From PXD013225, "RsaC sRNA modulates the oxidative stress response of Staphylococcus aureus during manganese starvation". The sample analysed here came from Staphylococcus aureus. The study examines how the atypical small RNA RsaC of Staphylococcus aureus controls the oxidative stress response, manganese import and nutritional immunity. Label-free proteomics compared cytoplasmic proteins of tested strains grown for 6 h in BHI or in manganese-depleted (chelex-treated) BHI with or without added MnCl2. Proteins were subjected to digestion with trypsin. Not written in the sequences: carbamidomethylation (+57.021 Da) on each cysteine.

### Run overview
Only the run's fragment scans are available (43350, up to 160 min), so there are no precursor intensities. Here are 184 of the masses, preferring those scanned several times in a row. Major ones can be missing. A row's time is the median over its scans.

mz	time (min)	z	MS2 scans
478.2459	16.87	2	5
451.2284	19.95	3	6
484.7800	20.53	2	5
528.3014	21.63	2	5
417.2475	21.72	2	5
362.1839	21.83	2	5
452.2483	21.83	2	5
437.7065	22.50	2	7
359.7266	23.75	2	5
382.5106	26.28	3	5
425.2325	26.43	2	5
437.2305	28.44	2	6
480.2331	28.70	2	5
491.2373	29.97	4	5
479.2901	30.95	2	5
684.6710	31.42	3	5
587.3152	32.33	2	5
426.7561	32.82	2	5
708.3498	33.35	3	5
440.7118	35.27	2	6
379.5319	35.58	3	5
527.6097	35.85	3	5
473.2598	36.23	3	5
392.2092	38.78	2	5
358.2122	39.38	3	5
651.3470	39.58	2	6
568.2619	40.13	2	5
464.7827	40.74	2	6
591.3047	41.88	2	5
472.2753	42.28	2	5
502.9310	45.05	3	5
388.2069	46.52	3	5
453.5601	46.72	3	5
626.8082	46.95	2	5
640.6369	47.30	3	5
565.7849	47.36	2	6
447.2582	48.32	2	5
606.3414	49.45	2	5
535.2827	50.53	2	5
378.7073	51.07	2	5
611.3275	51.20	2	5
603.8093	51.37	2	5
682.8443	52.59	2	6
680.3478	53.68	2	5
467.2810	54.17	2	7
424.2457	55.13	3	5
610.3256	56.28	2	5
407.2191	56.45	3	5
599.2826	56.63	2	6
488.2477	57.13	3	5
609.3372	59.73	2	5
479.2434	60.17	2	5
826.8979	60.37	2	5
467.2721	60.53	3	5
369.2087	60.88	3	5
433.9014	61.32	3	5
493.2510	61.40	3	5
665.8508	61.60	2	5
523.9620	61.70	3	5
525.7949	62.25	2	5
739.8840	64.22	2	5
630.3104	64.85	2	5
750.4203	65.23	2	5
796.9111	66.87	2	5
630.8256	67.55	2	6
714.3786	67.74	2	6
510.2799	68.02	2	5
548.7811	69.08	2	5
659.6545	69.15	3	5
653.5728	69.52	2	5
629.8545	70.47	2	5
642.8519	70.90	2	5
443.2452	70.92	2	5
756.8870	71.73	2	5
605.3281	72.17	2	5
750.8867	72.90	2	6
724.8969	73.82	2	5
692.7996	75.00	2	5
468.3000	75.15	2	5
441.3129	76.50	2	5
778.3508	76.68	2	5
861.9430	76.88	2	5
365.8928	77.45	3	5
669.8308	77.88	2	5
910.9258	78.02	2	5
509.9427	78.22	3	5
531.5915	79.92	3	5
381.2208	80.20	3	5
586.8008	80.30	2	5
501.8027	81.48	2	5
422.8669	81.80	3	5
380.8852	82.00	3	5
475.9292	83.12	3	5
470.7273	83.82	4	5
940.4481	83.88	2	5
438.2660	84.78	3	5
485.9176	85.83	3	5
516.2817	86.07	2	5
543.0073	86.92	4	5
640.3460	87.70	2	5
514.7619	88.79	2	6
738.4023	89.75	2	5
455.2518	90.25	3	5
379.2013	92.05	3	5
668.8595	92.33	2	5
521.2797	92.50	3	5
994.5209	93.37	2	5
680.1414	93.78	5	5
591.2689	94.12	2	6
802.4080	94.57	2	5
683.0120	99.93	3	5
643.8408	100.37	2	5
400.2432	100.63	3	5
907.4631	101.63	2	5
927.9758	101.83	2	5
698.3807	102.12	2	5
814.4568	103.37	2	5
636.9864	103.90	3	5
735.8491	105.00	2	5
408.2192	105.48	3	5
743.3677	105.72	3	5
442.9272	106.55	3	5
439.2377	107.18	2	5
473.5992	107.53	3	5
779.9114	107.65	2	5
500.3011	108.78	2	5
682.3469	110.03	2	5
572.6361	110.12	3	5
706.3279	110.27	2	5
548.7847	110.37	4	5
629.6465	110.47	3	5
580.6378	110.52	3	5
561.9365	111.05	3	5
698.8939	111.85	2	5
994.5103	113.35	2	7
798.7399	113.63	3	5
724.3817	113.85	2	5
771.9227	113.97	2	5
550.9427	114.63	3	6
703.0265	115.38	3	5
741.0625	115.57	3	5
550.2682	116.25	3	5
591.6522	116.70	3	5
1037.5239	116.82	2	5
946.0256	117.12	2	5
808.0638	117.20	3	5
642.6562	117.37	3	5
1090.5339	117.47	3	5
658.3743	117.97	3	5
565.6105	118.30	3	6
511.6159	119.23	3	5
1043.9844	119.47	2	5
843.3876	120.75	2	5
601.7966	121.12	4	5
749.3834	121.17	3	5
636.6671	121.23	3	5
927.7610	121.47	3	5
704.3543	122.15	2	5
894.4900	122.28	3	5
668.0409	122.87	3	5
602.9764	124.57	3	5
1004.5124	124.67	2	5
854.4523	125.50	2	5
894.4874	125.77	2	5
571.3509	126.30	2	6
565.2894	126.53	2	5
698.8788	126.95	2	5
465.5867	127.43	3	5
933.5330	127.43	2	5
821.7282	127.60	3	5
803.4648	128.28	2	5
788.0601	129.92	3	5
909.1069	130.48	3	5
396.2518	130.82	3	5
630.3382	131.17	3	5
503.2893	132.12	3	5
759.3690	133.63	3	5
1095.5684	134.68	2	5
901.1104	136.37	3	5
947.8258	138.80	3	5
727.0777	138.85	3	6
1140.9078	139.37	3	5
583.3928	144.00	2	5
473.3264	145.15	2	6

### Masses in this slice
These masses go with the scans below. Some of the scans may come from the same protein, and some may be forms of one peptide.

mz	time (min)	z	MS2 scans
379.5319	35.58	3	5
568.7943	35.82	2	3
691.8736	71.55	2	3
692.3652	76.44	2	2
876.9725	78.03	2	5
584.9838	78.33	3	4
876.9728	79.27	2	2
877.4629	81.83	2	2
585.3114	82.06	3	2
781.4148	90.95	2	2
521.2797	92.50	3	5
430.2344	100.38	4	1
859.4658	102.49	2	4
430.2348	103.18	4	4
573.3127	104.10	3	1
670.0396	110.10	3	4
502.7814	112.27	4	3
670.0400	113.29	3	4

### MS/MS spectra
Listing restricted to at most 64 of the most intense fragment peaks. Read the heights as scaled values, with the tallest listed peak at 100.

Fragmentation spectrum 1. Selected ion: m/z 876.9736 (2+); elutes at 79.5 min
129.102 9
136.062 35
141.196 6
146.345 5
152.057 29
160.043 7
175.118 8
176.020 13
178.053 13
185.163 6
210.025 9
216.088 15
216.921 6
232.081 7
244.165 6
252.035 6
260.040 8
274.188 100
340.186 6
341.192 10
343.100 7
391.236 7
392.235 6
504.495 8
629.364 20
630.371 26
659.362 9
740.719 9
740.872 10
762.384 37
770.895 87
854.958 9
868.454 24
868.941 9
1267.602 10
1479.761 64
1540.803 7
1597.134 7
Ions assigned: {"y1": 175.118, "y2": 274.188, "y5": 659.362, "y14": 1540.803, "y14++": 770.895, "b14": 1479.761, "y14-NH3++": 762.384, "a2": 185.163, "parent-NH3++": 868.454}
Best match: LVPGEGNITVNNRDVR
Est. probability: 90%
Source protein: Small ribosomal subunit protein uS9 (rpsI, P66645)

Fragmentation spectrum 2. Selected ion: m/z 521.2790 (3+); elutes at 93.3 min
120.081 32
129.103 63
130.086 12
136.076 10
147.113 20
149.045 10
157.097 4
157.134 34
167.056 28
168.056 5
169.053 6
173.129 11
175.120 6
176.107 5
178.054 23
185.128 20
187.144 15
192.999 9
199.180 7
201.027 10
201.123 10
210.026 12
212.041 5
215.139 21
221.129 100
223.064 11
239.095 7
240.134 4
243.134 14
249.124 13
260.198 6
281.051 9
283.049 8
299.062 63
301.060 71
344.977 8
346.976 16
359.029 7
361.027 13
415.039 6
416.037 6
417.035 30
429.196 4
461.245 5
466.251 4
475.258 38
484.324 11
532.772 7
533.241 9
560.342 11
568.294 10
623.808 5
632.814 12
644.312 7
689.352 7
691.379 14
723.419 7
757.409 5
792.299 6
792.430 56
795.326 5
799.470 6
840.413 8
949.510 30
Ions assigned: {"y1": 147.113, "y2": 260.198, "y6": 723.419, "y8": 949.510, "y8++": 475.258, "y9++": 532.772, "y10++": 568.294, "y11++": 632.814, "y12++": 689.352, "b2": 185.128, "y1-H2O": 129.103, "y1-NH3": 130.086, "y8-H2O++": 466.251, "y11-H2O++": 623.808, "a2": 157.134, "internal-LEAD": 429.196, "Y immonium": 136.076}
Best match: ALLEADPEYRGSLK
Est. probability: 99%
Source protein: Small ribosomal subunit protein uS9 (rpsI, P66645)

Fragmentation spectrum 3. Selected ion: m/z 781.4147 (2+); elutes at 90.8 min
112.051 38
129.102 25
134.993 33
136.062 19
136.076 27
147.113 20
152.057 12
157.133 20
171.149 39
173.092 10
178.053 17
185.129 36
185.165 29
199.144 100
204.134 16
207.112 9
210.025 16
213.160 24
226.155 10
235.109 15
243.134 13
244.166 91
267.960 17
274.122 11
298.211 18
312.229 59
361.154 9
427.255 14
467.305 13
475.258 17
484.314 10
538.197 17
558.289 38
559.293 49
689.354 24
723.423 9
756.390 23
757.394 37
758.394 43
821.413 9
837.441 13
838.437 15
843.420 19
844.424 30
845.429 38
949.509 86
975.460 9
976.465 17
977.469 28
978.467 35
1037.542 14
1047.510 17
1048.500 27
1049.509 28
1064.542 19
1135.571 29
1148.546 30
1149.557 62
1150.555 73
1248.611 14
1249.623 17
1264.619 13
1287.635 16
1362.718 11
Same neutral mass as scan 2, at another charge, but 2 min earlier. Shared peaks include scan 2's b2, y1, y6, y8, y8++ and y12++.
Ions assigned: {"y1": 147.113, "y6": 723.423, "y8": 949.509, "y8++": 475.258, "y9": 1064.542, "y10": 1135.571, "y11": 1264.619, "y12++": 689.354, "b2": 185.129, "b3": 298.211, "b4": 427.255, "y1-H2O": 129.102, "y9-NH3": 1047.510, "b8-H2O": 821.413, "a2": 157.133, "Y immonium": 136.076}
Best match: ALLEADPEYRGSLK
Est. probability: 99%
Source protein: Small ribosomal subunit protein uS9 (rpsI, P66645)

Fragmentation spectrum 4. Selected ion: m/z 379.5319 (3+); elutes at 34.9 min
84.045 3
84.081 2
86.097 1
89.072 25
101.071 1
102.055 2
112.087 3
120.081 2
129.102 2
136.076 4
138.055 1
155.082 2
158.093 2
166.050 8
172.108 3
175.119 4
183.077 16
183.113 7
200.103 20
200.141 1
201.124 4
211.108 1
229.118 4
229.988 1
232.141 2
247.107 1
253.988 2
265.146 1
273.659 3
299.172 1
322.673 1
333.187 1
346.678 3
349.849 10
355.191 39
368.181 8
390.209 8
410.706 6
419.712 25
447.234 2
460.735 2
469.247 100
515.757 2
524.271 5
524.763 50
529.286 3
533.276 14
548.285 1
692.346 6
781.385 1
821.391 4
Ions assigned: {"y1": 175.119, "y2": 232.141, "y3": 333.187, "y4": 390.209, "y5++": 273.659, "y6++": 355.191, "y7++": 419.712, "y8++": 469.247, "y9++": 533.276, "b2": 200.103, "b3": 299.172, "y1-NH3": 158.093, "y5-NH3": 529.286, "y5-NH3++": 265.146, "y6-NH3": 692.346, "y6-NH3++": 346.678, "y7-NH3": 821.391, "y7-H2O++": 410.706, "y8-NH3++": 460.735, "y9-H2O++": 524.271, "y9-NH3++": 524.763, "b2-NH3": 183.077, "a2": 172.108, "internal-VE-CO": 201.124, "internal-VE-H2O": 211.108, "internal-VE": 229.118, "internal-VEYR": 548.285, "E-H2O immonium": 84.045, "Q immonium": 101.071, "E immonium": 102.055, "R-NH3 immonium": 112.087, "Y immonium": 136.076}
Best match: AQVEYRGTGR
Est. probability: 99%
Source protein: Small ribosomal subunit protein uS9 (rpsI, P66645)

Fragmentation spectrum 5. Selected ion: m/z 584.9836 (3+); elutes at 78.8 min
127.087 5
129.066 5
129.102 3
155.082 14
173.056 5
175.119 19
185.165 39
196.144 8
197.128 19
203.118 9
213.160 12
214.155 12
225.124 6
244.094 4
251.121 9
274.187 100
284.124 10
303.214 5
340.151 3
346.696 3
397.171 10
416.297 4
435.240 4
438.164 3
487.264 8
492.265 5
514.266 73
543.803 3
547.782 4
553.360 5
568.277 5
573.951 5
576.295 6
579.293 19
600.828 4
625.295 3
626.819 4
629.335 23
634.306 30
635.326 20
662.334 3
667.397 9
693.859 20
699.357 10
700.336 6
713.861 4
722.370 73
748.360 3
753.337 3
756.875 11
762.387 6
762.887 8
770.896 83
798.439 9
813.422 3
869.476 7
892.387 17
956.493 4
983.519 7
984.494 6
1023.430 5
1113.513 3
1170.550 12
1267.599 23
The same neutral mass as scan 1, in a different charge state. Recurring here: that scan's y1, y2 and y14++.
Ions assigned: {"y1": 175.119, "y2": 274.187, "y8++": 487.264, "y9++": 543.803, "y10++": 600.828, "y11++": 629.335, "y12++": 693.859, "y13++": 722.370, "y14++": 770.896, "y14+++": 514.266, "b2": 213.160, "y8-NH3": 956.493, "y13-NH3++": 713.861, "y14-NH3++": 762.387, "a2": 185.165, "internal-PG-CO": 127.087, "internal-PG": 155.082, "internal-VP": 197.128, "internal-GEG": 244.094, "internal-PGE": 284.124, "internal-PGEGNI": 568.277, "y14-NH3++ 13C": 762.887}
Best match: LVPGEGNITVNNRDVR
Est. probability: 99%
Source protein: Small ribosomal subunit protein uS9 (rpsI, P66645)

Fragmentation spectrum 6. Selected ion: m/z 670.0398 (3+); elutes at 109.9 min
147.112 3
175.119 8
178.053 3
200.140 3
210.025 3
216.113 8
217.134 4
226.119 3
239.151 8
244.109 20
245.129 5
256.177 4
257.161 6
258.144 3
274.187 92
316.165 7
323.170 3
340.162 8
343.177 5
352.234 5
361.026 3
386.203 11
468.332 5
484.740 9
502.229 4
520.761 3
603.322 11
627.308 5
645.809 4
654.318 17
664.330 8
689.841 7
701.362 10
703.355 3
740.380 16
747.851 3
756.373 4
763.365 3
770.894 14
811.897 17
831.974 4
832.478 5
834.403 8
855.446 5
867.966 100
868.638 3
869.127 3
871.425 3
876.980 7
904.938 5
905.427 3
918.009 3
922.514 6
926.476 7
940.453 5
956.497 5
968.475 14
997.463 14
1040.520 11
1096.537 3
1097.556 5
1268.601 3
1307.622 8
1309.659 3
Compared with scan 1, the neutral mass is about 255.16 Da heavier. Shared peaks include scan 1's y1, y2 and y14++.
Ions assigned: {"y1": 175.119, "y2": 274.187, "y14++": 770.894, "y16++": 876.980, "b2": 256.177, "b4": 468.332, "b9": 922.514, "b16++": 867.966, "y2-NH3": 257.161, "y6-NH3": 756.373, "y7-NH3": 855.446, "y8-NH3": 956.497, "b2-NH3": 239.151, "b3-NH3": 352.234}
Best match: VRLVPGEGNITVNNRDVR
Est. probability: 90%
Source protein: Small ribosomal subunit protein uS9 (rpsI, P66645)
Likely also present: KAGEPFAPGANPMHGRDQK/3 at m/z 670.00, with y1 147.112, b2 200.140, b4 386.203, y5 603.322, b7 701.362, y6 740.380, y7 871.425, b10 926.476, y8 968.475, b11 1040.520, y12 1307.622

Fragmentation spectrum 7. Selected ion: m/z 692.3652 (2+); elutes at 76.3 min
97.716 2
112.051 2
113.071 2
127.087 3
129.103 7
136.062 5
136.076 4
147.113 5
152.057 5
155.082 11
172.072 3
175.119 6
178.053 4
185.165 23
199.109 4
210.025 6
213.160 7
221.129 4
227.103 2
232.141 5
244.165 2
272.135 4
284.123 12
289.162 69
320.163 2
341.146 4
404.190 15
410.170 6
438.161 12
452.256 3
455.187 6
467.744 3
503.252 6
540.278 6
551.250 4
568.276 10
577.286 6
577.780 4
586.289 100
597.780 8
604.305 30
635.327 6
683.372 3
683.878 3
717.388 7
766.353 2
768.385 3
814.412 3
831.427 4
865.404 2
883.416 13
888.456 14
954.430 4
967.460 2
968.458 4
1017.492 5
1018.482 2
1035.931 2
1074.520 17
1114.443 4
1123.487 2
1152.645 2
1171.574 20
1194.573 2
Against scan 5, this peptide measures about 369.21 Da lighter. Shared peaks include that scan's b2 and y1. Moved by the same mass, divided by the ion's charge: scan 5's y14++ to 586.289 (y11++ here).
Ions assigned: {"y1": 175.119, "y2": 289.162, "y3": 404.190, "y4": 503.252, "y5": 604.305, "y6": 717.388, "y7": 831.427, "y8": 888.456, "y9": 1017.492, "y10": 1074.520, "y11": 1171.574, "y11++": 586.289, "b2": 213.160, "y2-NH3": 272.135, "y7-NH3": 814.412, "y11-H2O++": 577.286, "y11-NH3++": 577.780, "a2": 185.165, "internal-PG-CO": 127.087, "internal-PG": 155.082, "internal-GN": 172.072, "internal-PGE": 284.123, "internal-PGEG": 341.146, "internal-PGEGN": 455.187, "internal-PGEGNI": 568.276}
Best match: LVPGEGNITVN(deam)NR
Est. probability: 99%
Source protein: Small ribosomal subunit protein uS9 (rpsI, P66645)

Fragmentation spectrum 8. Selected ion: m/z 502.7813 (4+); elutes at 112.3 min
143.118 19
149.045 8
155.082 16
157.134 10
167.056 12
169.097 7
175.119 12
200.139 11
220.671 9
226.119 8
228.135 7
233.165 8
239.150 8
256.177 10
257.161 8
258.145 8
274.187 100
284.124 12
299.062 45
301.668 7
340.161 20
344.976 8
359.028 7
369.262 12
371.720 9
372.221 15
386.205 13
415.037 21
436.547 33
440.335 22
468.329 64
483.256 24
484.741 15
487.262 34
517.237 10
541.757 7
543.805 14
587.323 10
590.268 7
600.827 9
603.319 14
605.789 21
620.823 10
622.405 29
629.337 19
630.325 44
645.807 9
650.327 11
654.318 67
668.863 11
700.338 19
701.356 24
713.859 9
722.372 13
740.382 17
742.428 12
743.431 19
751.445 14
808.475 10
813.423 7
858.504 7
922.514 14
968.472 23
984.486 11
The same neutral mass as scan 6, at another charge, but 2 min later. Recurring here: that scan's b2, b4, b9, y1 and y2.
Ions assigned: {"y1": 175.119, "y2": 274.187, "y8++": 487.262, "y9++": 543.805, "y10++": 600.827, "y11++": 629.337, "y13++": 722.372, "b2": 256.177, "b3": 369.262, "b4": 468.329, "b6": 622.405, "b7": 751.445, "b8": 808.475, "b9": 922.514, "y2-NH3": 257.161, "y11-NH3++": 620.823, "y13-NH3++": 713.859, "b2-NH3": 239.150, "a4": 440.335, "internal-PGE": 284.124}
Best match: VRLVPGEGNITVNNRDVR
Est. probability: 99%
Source protein: Small ribosomal subunit protein uS9 (rpsI, P66645)
Likely also present: KAGEPFAPGANPMHGRDQK/4 at m/z 502.75, with b2 200.139, b4 386.205, b5 483.256, y5 603.319, b6 630.325, y6 740.382, y8 968.472

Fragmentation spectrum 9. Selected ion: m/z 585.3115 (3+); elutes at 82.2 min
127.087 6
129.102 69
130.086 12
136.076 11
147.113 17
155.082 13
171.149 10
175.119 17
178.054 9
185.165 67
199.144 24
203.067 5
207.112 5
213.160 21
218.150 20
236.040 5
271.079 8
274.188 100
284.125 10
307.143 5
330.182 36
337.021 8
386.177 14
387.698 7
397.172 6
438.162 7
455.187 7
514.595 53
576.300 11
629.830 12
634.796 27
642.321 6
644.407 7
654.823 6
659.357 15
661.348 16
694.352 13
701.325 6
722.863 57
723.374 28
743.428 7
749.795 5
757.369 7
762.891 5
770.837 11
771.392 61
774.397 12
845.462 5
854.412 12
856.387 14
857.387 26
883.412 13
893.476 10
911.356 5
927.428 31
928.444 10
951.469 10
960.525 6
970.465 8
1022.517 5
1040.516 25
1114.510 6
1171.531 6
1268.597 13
Against scan 1, this peptide measures about 0.98 Da heavier. Shared peaks include that scan's y1, y2 and y5. Shifted by that mass, divided by the ion's charge: that scan's y14++ to 771.392.
Ions assigned: {"y1": 175.119, "y2": 274.188, "y5": 659.357, "y5++": 330.182, "y6": 774.397, "y6++": 387.698, "y11++": 629.830, "y12++": 694.352, "y13++": 722.863, "y14++": 771.392, "y14+++": 514.595, "b2": 213.160, "y6-NH3": 757.369, "a2": 185.165, "internal-PGE": 284.125, "internal-N(deam)NR": 386.177, "internal-PGEGN": 455.187}
Best match: LVPGEGNITVN(deam)NRDVR
Est. probability: 98%
Source protein: Small ribosomal subunit protein uS9 (rpsI, P66645)

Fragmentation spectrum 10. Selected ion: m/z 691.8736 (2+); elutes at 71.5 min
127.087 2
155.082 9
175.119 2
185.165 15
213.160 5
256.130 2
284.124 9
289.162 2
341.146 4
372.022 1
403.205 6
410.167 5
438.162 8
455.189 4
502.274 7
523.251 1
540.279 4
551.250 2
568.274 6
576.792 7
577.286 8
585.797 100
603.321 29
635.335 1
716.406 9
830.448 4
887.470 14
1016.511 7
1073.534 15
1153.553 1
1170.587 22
Compared with scan 7, this peptide measures about 0.98 Da lighter. Shared peaks include that scan's b2, y1 and y2. Shifted by that mass: scan 7's y3 to 403.205, y4 to 502.274, y5 to 603.321, y6 to 716.406, y7 to 830.448.
Ions assigned: {"y1": 175.119, "y2": 289.162, "y3": 403.205, "y4": 502.274, "y5": 603.321, "y6": 716.406, "y7": 830.448, "y8": 887.470, "y9": 1016.511, "y10": 1073.534, "y11": 1170.587, "y11++": 585.797, "y12++": 635.335, "b2": 213.160, "y11-NH3": 1153.553, "y11-H2O++": 576.792, "y11-NH3++": 577.286, "a2": 185.165, "internal-PG-CO": 127.087, "internal-PG": 155.082, "internal-PGE": 284.124, "internal-PGEG": 341.146, "internal-PGEGN": 455.189, "internal-PGEGNI": 568.274}
Best match: LVPGEGNITVNNR
Est. probability: 99%
Source protein: Small ribosomal subunit protein uS9 (rpsI, P66645)

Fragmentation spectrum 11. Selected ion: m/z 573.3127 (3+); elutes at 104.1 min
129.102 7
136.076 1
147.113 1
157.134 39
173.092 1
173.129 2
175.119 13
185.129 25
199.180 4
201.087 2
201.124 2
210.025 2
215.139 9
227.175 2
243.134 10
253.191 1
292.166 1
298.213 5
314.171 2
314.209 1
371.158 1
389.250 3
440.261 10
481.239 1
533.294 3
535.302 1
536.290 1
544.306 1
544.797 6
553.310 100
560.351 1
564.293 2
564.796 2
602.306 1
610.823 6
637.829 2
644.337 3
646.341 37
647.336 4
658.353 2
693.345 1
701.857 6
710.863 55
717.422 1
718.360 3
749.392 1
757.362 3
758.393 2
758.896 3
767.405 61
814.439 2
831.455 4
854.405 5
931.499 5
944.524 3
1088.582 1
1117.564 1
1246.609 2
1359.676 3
Against scan 2, this peptide measures about 156.10 Da heavier. The peaks in common include that scan's b2. Moved by the same mass, divided by the ion's charge: that scan's y8++ to 553.310 (y9++ here), y9++ to 610.823 (y10++ here), y10++ to 646.341 (y11++ here), y11++ to 710.863 (y12++ here), y12++ to 767.405 (y13++ here).
Ions assigned: {"y1": 175.119, "y5": 560.351, "y7++": 440.261, "y9++": 553.310, "y10++": 610.823, "y11++": 646.341, "y12++": 710.863, "y13++": 767.405, "b2": 185.129, "b3": 298.213, "y9-NH3": 1088.582, "y9-H2O++": 544.306, "y9-NH3++": 544.797, "y10-NH3++": 602.306, "y11-NH3++": 637.829, "y12-H2O++": 701.857, "y13-H2O++": 758.393, "y13-NH3++": 758.896, "a2": 157.134, "internal-EA-CO": 173.092, "internal-SL-CO": 173.129, "internal-LL-CO": 199.180, "internal-EA": 201.087, "internal-SL": 201.124, "internal-LE-CO": 215.139, "internal-LL": 227.175, "internal-LE": 243.134, "internal-LEA": 314.171, "Y immonium": 136.076}
Best match: ALLEADPEYRGSLKR
Est. probability: 99%
Source protein: Small ribosomal subunit protein uS9 (rpsI, P66645)

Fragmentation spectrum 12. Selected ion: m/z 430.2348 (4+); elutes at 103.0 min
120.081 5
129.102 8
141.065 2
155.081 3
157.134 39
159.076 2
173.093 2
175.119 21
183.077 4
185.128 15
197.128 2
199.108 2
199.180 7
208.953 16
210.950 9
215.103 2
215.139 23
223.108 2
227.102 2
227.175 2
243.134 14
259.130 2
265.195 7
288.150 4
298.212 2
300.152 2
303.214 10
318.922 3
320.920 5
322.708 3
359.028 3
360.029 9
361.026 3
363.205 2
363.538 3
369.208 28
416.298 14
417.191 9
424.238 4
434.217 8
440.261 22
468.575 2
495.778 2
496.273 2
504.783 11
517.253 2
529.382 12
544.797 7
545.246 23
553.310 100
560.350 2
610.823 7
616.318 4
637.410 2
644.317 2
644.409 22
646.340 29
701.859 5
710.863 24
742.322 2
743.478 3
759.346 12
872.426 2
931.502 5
The same neutral mass as scan 11, at another charge. Recurring here: that scan's b3, y1, y5, y7++, y9++, y10++, y11++ and y12++.
Ions assigned: {"y1": 175.119, "y2": 303.214, "y3": 416.298, "y5": 560.350, "y7++": 440.261, "y8++": 504.783, "y9++": 553.310, "y9+++": 369.208, "y10++": 610.823, "y11++": 646.340, "y12++": 710.863, "b2": 185.128, "b3": 298.212, "y8-H2O++": 495.778, "y8-NH3++": 496.273, "y9-NH3++": 544.797, "y12-H2O++": 701.859, "a2": 157.134, "internal-PE-CO": 199.108, "internal-LL-CO": 199.180, "internal-LE-CO": 215.139, "internal-PE": 227.102, "internal-LL": 227.175, "internal-LE": 243.134}
Best match: ALLEADPEYRGSLKR
Est. probability: 99%
Source protein: Small ribosomal subunit protein uS9 (rpsI, P66645)

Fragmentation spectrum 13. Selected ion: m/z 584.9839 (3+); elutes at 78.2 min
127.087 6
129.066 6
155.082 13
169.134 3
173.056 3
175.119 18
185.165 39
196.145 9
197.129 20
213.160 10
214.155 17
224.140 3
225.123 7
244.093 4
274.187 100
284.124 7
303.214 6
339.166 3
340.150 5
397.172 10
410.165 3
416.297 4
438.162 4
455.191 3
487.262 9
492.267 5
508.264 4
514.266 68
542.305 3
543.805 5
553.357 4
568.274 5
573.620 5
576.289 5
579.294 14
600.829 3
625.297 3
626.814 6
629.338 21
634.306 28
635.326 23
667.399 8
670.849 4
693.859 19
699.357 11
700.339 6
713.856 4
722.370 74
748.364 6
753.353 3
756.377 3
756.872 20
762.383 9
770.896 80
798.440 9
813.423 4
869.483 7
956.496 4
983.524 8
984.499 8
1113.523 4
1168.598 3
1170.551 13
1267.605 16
Same precursor as scan 5. The peaks in common include scan 5's y8++, y9++, y10++, y11++, y12++, y13++, y14++ and y14+++.
Ions assigned: {"y1": 175.119, "y2": 274.187, "y8++": 487.262, "y9++": 543.805, "y10++": 600.829, "y11++": 629.338, "y12++": 693.859, "y13++": 722.370, "y14++": 770.896, "y14+++": 514.266, "b2": 213.160, "y6-NH3": 756.377, "y8-NH3": 956.496, "y13-NH3++": 713.856, "y14-NH3++": 762.383, "a2": 185.165, "internal-PG-CO": 127.087, "internal-PG": 155.082, "internal-VP-CO": 169.134, "internal-VP": 197.129, "internal-GEG": 244.093, "internal-PGE": 284.124, "internal-PGEGN": 455.191, "internal-PGEGNI": 568.274}
Best match: LVPGEGNITVNNRDVR
Est. probability: 99%
Source protein: Small ribosomal subunit protein uS9 (rpsI, P66645)
Likely also present: QIDGATGQNAMNHIKR/3 at m/z 585.30, with y2 303.214, y3 416.297, y4 553.357, y5 667.399, y6 798.440, y7 869.483, y8 983.524, y10 1168.598

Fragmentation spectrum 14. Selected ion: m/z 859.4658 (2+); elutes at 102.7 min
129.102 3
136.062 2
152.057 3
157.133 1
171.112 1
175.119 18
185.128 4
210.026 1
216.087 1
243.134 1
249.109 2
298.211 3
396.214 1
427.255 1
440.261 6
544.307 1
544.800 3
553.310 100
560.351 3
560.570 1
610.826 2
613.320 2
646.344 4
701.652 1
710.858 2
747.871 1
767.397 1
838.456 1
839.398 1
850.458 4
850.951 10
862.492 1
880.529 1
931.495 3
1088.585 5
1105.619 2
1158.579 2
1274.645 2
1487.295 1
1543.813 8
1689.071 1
Same neutral mass as scan 11, in a different charge state. Shared peaks include that scan's y1, y5, y7++, y9++, y10++, y11++, y12++ and y13++.
Ions assigned: {"y1": 175.119, "y5": 560.351, "y7++": 440.261, "y9": 1105.619, "y9++": 553.310, "y10++": 610.826, "y11++": 646.344, "y12++": 710.858, "y13++": 767.397, "b2": 185.128, "b3": 298.211, "b4": 427.255, "b6": 613.320, "b10": 1158.579, "b14": 1543.813, "y7-NH3": 862.492, "y9-NH3": 1088.585, "y9-H2O++": 544.307, "y9-NH3++": 544.800, "y11-NH3": 1274.645, "a2": 157.133, "parent-H2O++": 850.458, "parent-NH3++": 850.951, "internal-LE": 243.134}
Best match: ALLEADPEYRGSLKR
Est. probability: 99%
Source protein: Small ribosomal subunit protein uS9 (rpsI, P66645)

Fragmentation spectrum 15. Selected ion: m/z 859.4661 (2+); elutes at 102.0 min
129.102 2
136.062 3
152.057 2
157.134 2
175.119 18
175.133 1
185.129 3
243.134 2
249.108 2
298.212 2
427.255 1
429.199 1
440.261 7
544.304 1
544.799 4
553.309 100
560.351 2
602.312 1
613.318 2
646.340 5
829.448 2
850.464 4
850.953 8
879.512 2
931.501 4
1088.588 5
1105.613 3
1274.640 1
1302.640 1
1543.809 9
Same precursor as scan 14. Shared peaks include that scan's b6, b14, y1, y5, y7++, y9, y9++ and y11++.
Ions assigned: {"y1": 175.119, "y5": 560.351, "y7": 879.512, "y7++": 440.261, "y9": 1105.613, "y9++": 553.309, "y11++": 646.340, "b2": 185.129, "b3": 298.212, "b4": 427.255, "b6": 613.318, "b12": 1302.640, "b14": 1543.809, "y9-NH3": 1088.588, "y9-H2O++": 544.304, "y9-NH3++": 544.799, "y10-NH3++": 602.312, "y11-NH3": 1274.640, "a2": 157.134, "parent-H2O++": 850.464, "parent-NH3++": 850.953, "internal-LE": 243.134, "internal-LEAD": 429.199}
Best match: ALLEADPEYRGSLKR
Est. probability: 99%
Source protein: Small ribosomal subunit protein uS9 (rpsI, P66645)

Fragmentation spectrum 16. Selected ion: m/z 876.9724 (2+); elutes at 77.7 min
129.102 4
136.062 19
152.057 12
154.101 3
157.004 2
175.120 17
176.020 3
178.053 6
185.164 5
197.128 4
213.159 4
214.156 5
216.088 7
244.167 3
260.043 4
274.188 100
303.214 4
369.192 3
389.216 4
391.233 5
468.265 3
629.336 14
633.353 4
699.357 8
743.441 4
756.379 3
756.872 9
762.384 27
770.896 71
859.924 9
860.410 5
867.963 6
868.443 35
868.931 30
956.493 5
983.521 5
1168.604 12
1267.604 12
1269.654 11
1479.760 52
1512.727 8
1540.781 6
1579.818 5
The same neutral mass as scan 13, in a different charge state and at about the same time. Shared peaks include scan 13's b2, y1, y2, y11++ and y14++.
Ions assigned: {"y1": 175.120, "y2": 274.188, "y3": 389.216, "y11++": 629.336, "y14": 1540.781, "y14++": 770.896, "b2": 213.159, "b14": 1479.760, "y6-NH3": 756.379, "y8-NH3": 956.493, "y14-NH3++": 762.384, "a2": 185.164, "parent-H2O++": 867.963, "internal-VP": 197.128}
Best match: LVPGEGNITVNNRDVR
Est. probability: 90%
Source protein: Small ribosomal subunit protein uS9 (rpsI, P66645)
Likely also present: QIDGATGQNAMNHIKR/2 at m/z 877.44, with y2 303.214, y8 983.521, y10 1168.604, y11 1269.654, y14 1512.727

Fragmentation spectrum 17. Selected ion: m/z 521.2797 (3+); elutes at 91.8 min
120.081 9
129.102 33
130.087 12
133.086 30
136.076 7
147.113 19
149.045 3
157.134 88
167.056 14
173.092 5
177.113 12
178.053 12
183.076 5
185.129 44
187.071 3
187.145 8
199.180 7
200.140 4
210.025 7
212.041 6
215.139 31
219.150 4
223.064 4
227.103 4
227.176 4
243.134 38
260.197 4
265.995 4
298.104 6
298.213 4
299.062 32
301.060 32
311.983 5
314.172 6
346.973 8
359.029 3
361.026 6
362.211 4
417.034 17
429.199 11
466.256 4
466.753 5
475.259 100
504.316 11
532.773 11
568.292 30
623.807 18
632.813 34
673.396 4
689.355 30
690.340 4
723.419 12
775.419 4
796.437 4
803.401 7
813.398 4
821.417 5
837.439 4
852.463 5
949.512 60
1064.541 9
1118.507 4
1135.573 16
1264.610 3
The same precursor as scan 2. Recurring here: that scan's y2, y6, y8, y8++, y9++, y10++, y11++ and y12++.
Ions assigned: {"y1": 147.113, "y2": 260.197, "y6": 723.419, "y6++": 362.211, "y7": 852.463, "y8": 949.512, "y8++": 475.259, "y9": 1064.541, "y9++": 532.773, "y10": 1135.573, "y10++": 568.292, "y11": 1264.610, "y11++": 632.813, "y12++": 689.355, "b2": 185.129, "b3": 298.213, "y1-H2O": 129.102, "y1-NH3": 130.087, "y8-H2O++": 466.256, "y11-H2O++": 623.807, "a2": 157.134, "internal-AD": 187.071, "internal-LL-CO": 199.180, "internal-LE-CO": 215.139, "internal-PE": 227.103, "internal-LL": 227.176, "internal-LE": 243.134, "internal-LEA": 314.172, "internal-LEAD": 429.199, "Y immonium": 136.076}
Best match: ALLEADPEYRGSLK
Est. probability: 99%
Source protein: Small ribosomal subunit protein uS9 (rpsI, P66645)

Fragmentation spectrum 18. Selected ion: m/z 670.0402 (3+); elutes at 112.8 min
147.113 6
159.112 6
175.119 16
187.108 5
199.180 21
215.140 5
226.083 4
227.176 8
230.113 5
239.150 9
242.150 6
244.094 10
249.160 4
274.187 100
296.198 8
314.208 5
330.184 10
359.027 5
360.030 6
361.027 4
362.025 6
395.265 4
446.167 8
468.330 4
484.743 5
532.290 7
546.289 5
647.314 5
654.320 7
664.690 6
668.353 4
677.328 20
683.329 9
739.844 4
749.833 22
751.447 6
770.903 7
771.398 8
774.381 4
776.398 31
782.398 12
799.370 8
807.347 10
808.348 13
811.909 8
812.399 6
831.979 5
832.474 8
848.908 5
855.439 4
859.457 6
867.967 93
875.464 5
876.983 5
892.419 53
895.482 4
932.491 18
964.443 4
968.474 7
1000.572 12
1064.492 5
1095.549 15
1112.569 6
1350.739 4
The same precursor as scan 6, but 3 min later. The peaks in common include scan 6's b4, b16++, y1, y2 and y14++.
Ions assigned: {"y1": 175.119, "y2": 274.187, "y5++": 330.184, "y14++": 770.903, "b4": 468.330, "b7": 751.447, "b16++": 867.967, "y7-NH3": 855.439, "b2-NH3": 239.150, "b16-NH3++": 859.457, "internal-GEG-H2O": 226.083, "internal-GEG": 244.094, "internal-ITV-H2O": 296.198, "internal-ITV": 314.208, "y14++ 13C": 771.398}
Best match: VRLVPGEGNITVNNRDVR
Est. probability: 90%
Source protein: Small ribosomal subunit protein uS9 (rpsI, P66645)

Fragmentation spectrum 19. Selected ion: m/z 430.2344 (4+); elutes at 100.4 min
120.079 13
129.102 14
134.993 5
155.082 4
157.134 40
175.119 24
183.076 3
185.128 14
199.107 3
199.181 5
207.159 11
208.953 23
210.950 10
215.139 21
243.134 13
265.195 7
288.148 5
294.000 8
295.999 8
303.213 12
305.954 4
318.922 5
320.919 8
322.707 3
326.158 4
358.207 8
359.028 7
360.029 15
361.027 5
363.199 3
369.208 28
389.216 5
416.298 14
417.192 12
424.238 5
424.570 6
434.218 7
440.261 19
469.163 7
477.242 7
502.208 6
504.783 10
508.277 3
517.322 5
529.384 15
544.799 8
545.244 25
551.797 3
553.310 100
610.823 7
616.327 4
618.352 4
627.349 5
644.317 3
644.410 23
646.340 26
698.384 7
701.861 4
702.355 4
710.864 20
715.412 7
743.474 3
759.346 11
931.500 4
Same precursor as scan 12, but 3 min earlier. Shared peaks include that scan's y3, y7++, y8++, y9++, y9+++, y10++, y11++ and y12++.
Ions assigned: {"y1": 175.119, "y2": 303.213, "y3": 416.298, "y7++": 440.261, "y8++": 504.783, "y9++": 553.310, "y9+++": 369.208, "y10++": 610.823, "y11++": 646.340, "y12++": 710.864, "b2": 185.128, "y9-NH3++": 544.799, "y12-H2O++": 701.861, "y12-NH3++": 702.355, "a2": 157.134, "internal-LE-CO": 215.139, "internal-LE": 243.134}
Best match: ALLEADPEYRGSLKR
Est. probability: 99%
Source protein: Small ribosomal subunit protein uS9 (rpsI, P66645)

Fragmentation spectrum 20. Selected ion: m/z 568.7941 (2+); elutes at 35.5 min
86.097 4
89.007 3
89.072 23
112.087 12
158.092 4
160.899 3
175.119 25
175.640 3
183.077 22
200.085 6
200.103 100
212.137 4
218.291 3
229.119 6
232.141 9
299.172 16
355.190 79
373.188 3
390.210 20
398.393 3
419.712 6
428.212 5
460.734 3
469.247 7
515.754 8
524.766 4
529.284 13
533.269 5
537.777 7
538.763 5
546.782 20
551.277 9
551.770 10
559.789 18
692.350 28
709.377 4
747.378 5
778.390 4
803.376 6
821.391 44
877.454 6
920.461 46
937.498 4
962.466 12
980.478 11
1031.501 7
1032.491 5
The same neutral mass as scan 4, in a different charge state. Shared peaks include that scan's b2, b3, y1, y2, y4, y6++, y7++ and y8++.
Ions assigned: {"y1": 175.119, "y2": 232.141, "y4": 390.210, "y6": 709.377, "y6++": 355.190, "y7++": 419.712, "y8++": 469.247, "b2": 200.103, "b3": 299.172, "b4": 428.212, "b6": 747.378, "b9": 962.466, "y1-NH3": 158.092, "y5-NH3": 529.284, "y6-NH3": 692.350, "y7-NH3": 821.391, "y8-NH3": 920.461, "y8-NH3++": 460.734, "y9-NH3++": 524.766, "b2-NH3": 183.077, "parent-H2O++": 559.789, "internal-VE": 229.119, "R-NH3 immonium": 112.087}
Best match: AQVEYRGTGR
Est. probability: 99%
Source protein: Small ribosomal subunit protein uS9 (rpsI, P66645)

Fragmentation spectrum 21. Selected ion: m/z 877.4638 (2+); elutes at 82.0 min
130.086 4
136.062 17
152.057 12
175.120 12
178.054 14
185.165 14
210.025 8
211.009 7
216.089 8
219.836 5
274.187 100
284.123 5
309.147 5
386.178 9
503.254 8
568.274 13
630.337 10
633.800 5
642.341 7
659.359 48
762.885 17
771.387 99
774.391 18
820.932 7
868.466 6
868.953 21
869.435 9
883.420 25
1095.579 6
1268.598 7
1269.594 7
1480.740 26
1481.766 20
Same neutral mass as scan 9, in a different charge state and at about the same time. The peaks in common include that scan's y1, y2, y5, y6 and y14++.
Ions assigned: {"y1": 175.120, "y2": 274.187, "y5": 659.359, "y6": 774.391, "y14++": 771.387, "y15++": 820.932, "b11": 1095.579, "b14": 1480.740, "y5-NH3": 642.341, "y14-NH3++": 762.885, "a2": 185.165, "parent-H2O++": 868.466, "parent-NH3++": 868.953, "internal-PGE": 284.123, "internal-N(deam)NR": 386.178, "internal-PGEGNI": 568.274}
Best match: LVPGEGNITVN(deam)NRDVR
Est. probability: 90%
Source protein: Small ribosomal subunit protein uS9 (rpsI, P66645)

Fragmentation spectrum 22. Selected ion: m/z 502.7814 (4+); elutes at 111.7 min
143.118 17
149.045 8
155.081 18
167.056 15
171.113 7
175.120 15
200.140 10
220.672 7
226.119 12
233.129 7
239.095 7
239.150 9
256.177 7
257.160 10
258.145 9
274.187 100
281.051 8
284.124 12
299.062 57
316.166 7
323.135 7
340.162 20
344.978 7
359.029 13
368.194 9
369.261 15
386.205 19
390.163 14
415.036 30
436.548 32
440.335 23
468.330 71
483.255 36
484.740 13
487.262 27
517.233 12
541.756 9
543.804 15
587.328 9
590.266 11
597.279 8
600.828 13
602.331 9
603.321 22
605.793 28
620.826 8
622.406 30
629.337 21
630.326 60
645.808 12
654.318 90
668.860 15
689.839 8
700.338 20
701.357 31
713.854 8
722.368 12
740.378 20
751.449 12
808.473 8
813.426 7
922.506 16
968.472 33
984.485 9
The same precursor as scan 8. Recurring here: that scan's b9, y1, y2, y8++, y9++, y10++, y11++ and y13++.
Ions assigned: {"y1": 175.120, "y2": 274.187, "y8++": 487.262, "y9++": 543.804, "y10++": 600.828, "y11++": 629.337, "y13++": 722.368, "b2": 256.177, "b3": 369.261, "b4": 468.330, "b6": 622.406, "b7": 751.449, "b8": 808.473, "b9": 922.506, "y2-NH3": 257.160, "y11-NH3++": 620.826, "y13-NH3++": 713.854, "b2-NH3": 239.150, "a4": 440.335, "internal-PGE": 284.124}
Best match: VRLVPGEGNITVNNRDVR
Est. probability: 99%
Source protein: Small ribosomal subunit protein uS9 (rpsI, P66645)
Likely also present: KAGEPFAPGANPMHGRDQK/4 at m/z 502.75, with b2 200.140, b4 386.205, b5 483.255, y5 603.321, b6 630.326, b7 701.357, y6 740.378, y8 968.472

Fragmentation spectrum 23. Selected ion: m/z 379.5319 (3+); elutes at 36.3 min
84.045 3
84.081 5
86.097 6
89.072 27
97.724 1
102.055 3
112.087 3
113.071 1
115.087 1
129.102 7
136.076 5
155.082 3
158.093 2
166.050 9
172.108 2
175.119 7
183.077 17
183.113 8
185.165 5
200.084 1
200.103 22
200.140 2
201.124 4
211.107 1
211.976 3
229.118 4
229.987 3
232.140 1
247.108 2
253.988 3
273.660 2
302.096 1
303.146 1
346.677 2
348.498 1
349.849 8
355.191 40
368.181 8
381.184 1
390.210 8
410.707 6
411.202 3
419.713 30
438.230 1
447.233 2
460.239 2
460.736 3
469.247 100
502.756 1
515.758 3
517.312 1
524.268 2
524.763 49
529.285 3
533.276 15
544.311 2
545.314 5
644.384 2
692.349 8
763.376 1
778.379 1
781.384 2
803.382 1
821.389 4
Same precursor as scan 4. The peaks in common include that scan's y1, y2, y4, y5++, y6++, y7++, y8++ and y9++.
Ions assigned: {"y1": 175.119, "y2": 232.140, "y4": 390.210, "y5++": 273.660, "y6++": 355.191, "y7++": 419.713, "y8++": 469.247, "y9++": 533.276, "b2": 200.103, "y1-NH3": 158.093, "y5-NH3": 529.285, "y6-NH3": 692.349, "y6-NH3++": 346.677, "y7-NH3": 821.389, "y7-H2O++": 410.707, "y7-NH3++": 411.202, "y8-H2O++": 460.239, "y8-NH3++": 460.736, "y9-H2O++": 524.268, "y9-NH3++": 524.763, "b2-NH3": 183.077, "a2": 172.108, "internal-VE-CO": 201.124, "internal-VE-H2O": 211.107, "internal-VE": 229.118, "E-H2O immonium": 84.045, "E immonium": 102.055, "R-NH3 immonium": 112.087, "Y immonium": 136.076}
Best match: AQVEYRGTGR
Est. probability: 99%
Source protein: Small ribosomal subunit protein uS9 (rpsI, P66645)

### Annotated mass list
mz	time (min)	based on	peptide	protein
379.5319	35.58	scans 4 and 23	AQVEYRGTGR	rpsI
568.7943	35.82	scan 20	AQVEYRGTGR	rpsI
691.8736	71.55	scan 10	LVPGEGNITVNNR	rpsI
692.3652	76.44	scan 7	LVPGEGNITVN(deam)NR	rpsI
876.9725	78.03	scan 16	LVPGEGNITVNNRDVR	rpsI
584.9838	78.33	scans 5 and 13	LVPGEGNITVNNRDVR	rpsI
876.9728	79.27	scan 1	LVPGEGNITVNNRDVR	rpsI
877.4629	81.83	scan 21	LVPGEGNITVN(deam)NRDVR	rpsI
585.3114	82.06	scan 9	LVPGEGNITVN(deam)NRDVR	rpsI
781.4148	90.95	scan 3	ALLEADPEYRGSLK	rpsI
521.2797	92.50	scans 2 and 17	ALLEADPEYRGSLK	rpsI
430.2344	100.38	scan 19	ALLEADPEYRGSLKR	rpsI
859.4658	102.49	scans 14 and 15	ALLEADPEYRGSLKR	rpsI
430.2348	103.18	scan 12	ALLEADPEYRGSLKR	rpsI
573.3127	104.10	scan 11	ALLEADPEYRGSLKR	rpsI
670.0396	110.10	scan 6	VRLVPGEGNITVNNRDVR	rpsI
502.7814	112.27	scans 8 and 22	VRLVPGEGNITVNNRDVR	rpsI
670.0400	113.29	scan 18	VRLVPGEGNITVNNRDVR	rpsI

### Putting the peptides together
- Scans 1, 2, 3, 4, 5, 6, 7, 8, 9, 10, 11, 12, 13, 14, 15, 16, 17, 18, 19, 20, 21, 22 and 23: 6 peptides of Small ribosomal subunit protein uS9 (rpsI, P66645). These scans cover residues 2-11, 19-36 and 86-100 of its 130 residues.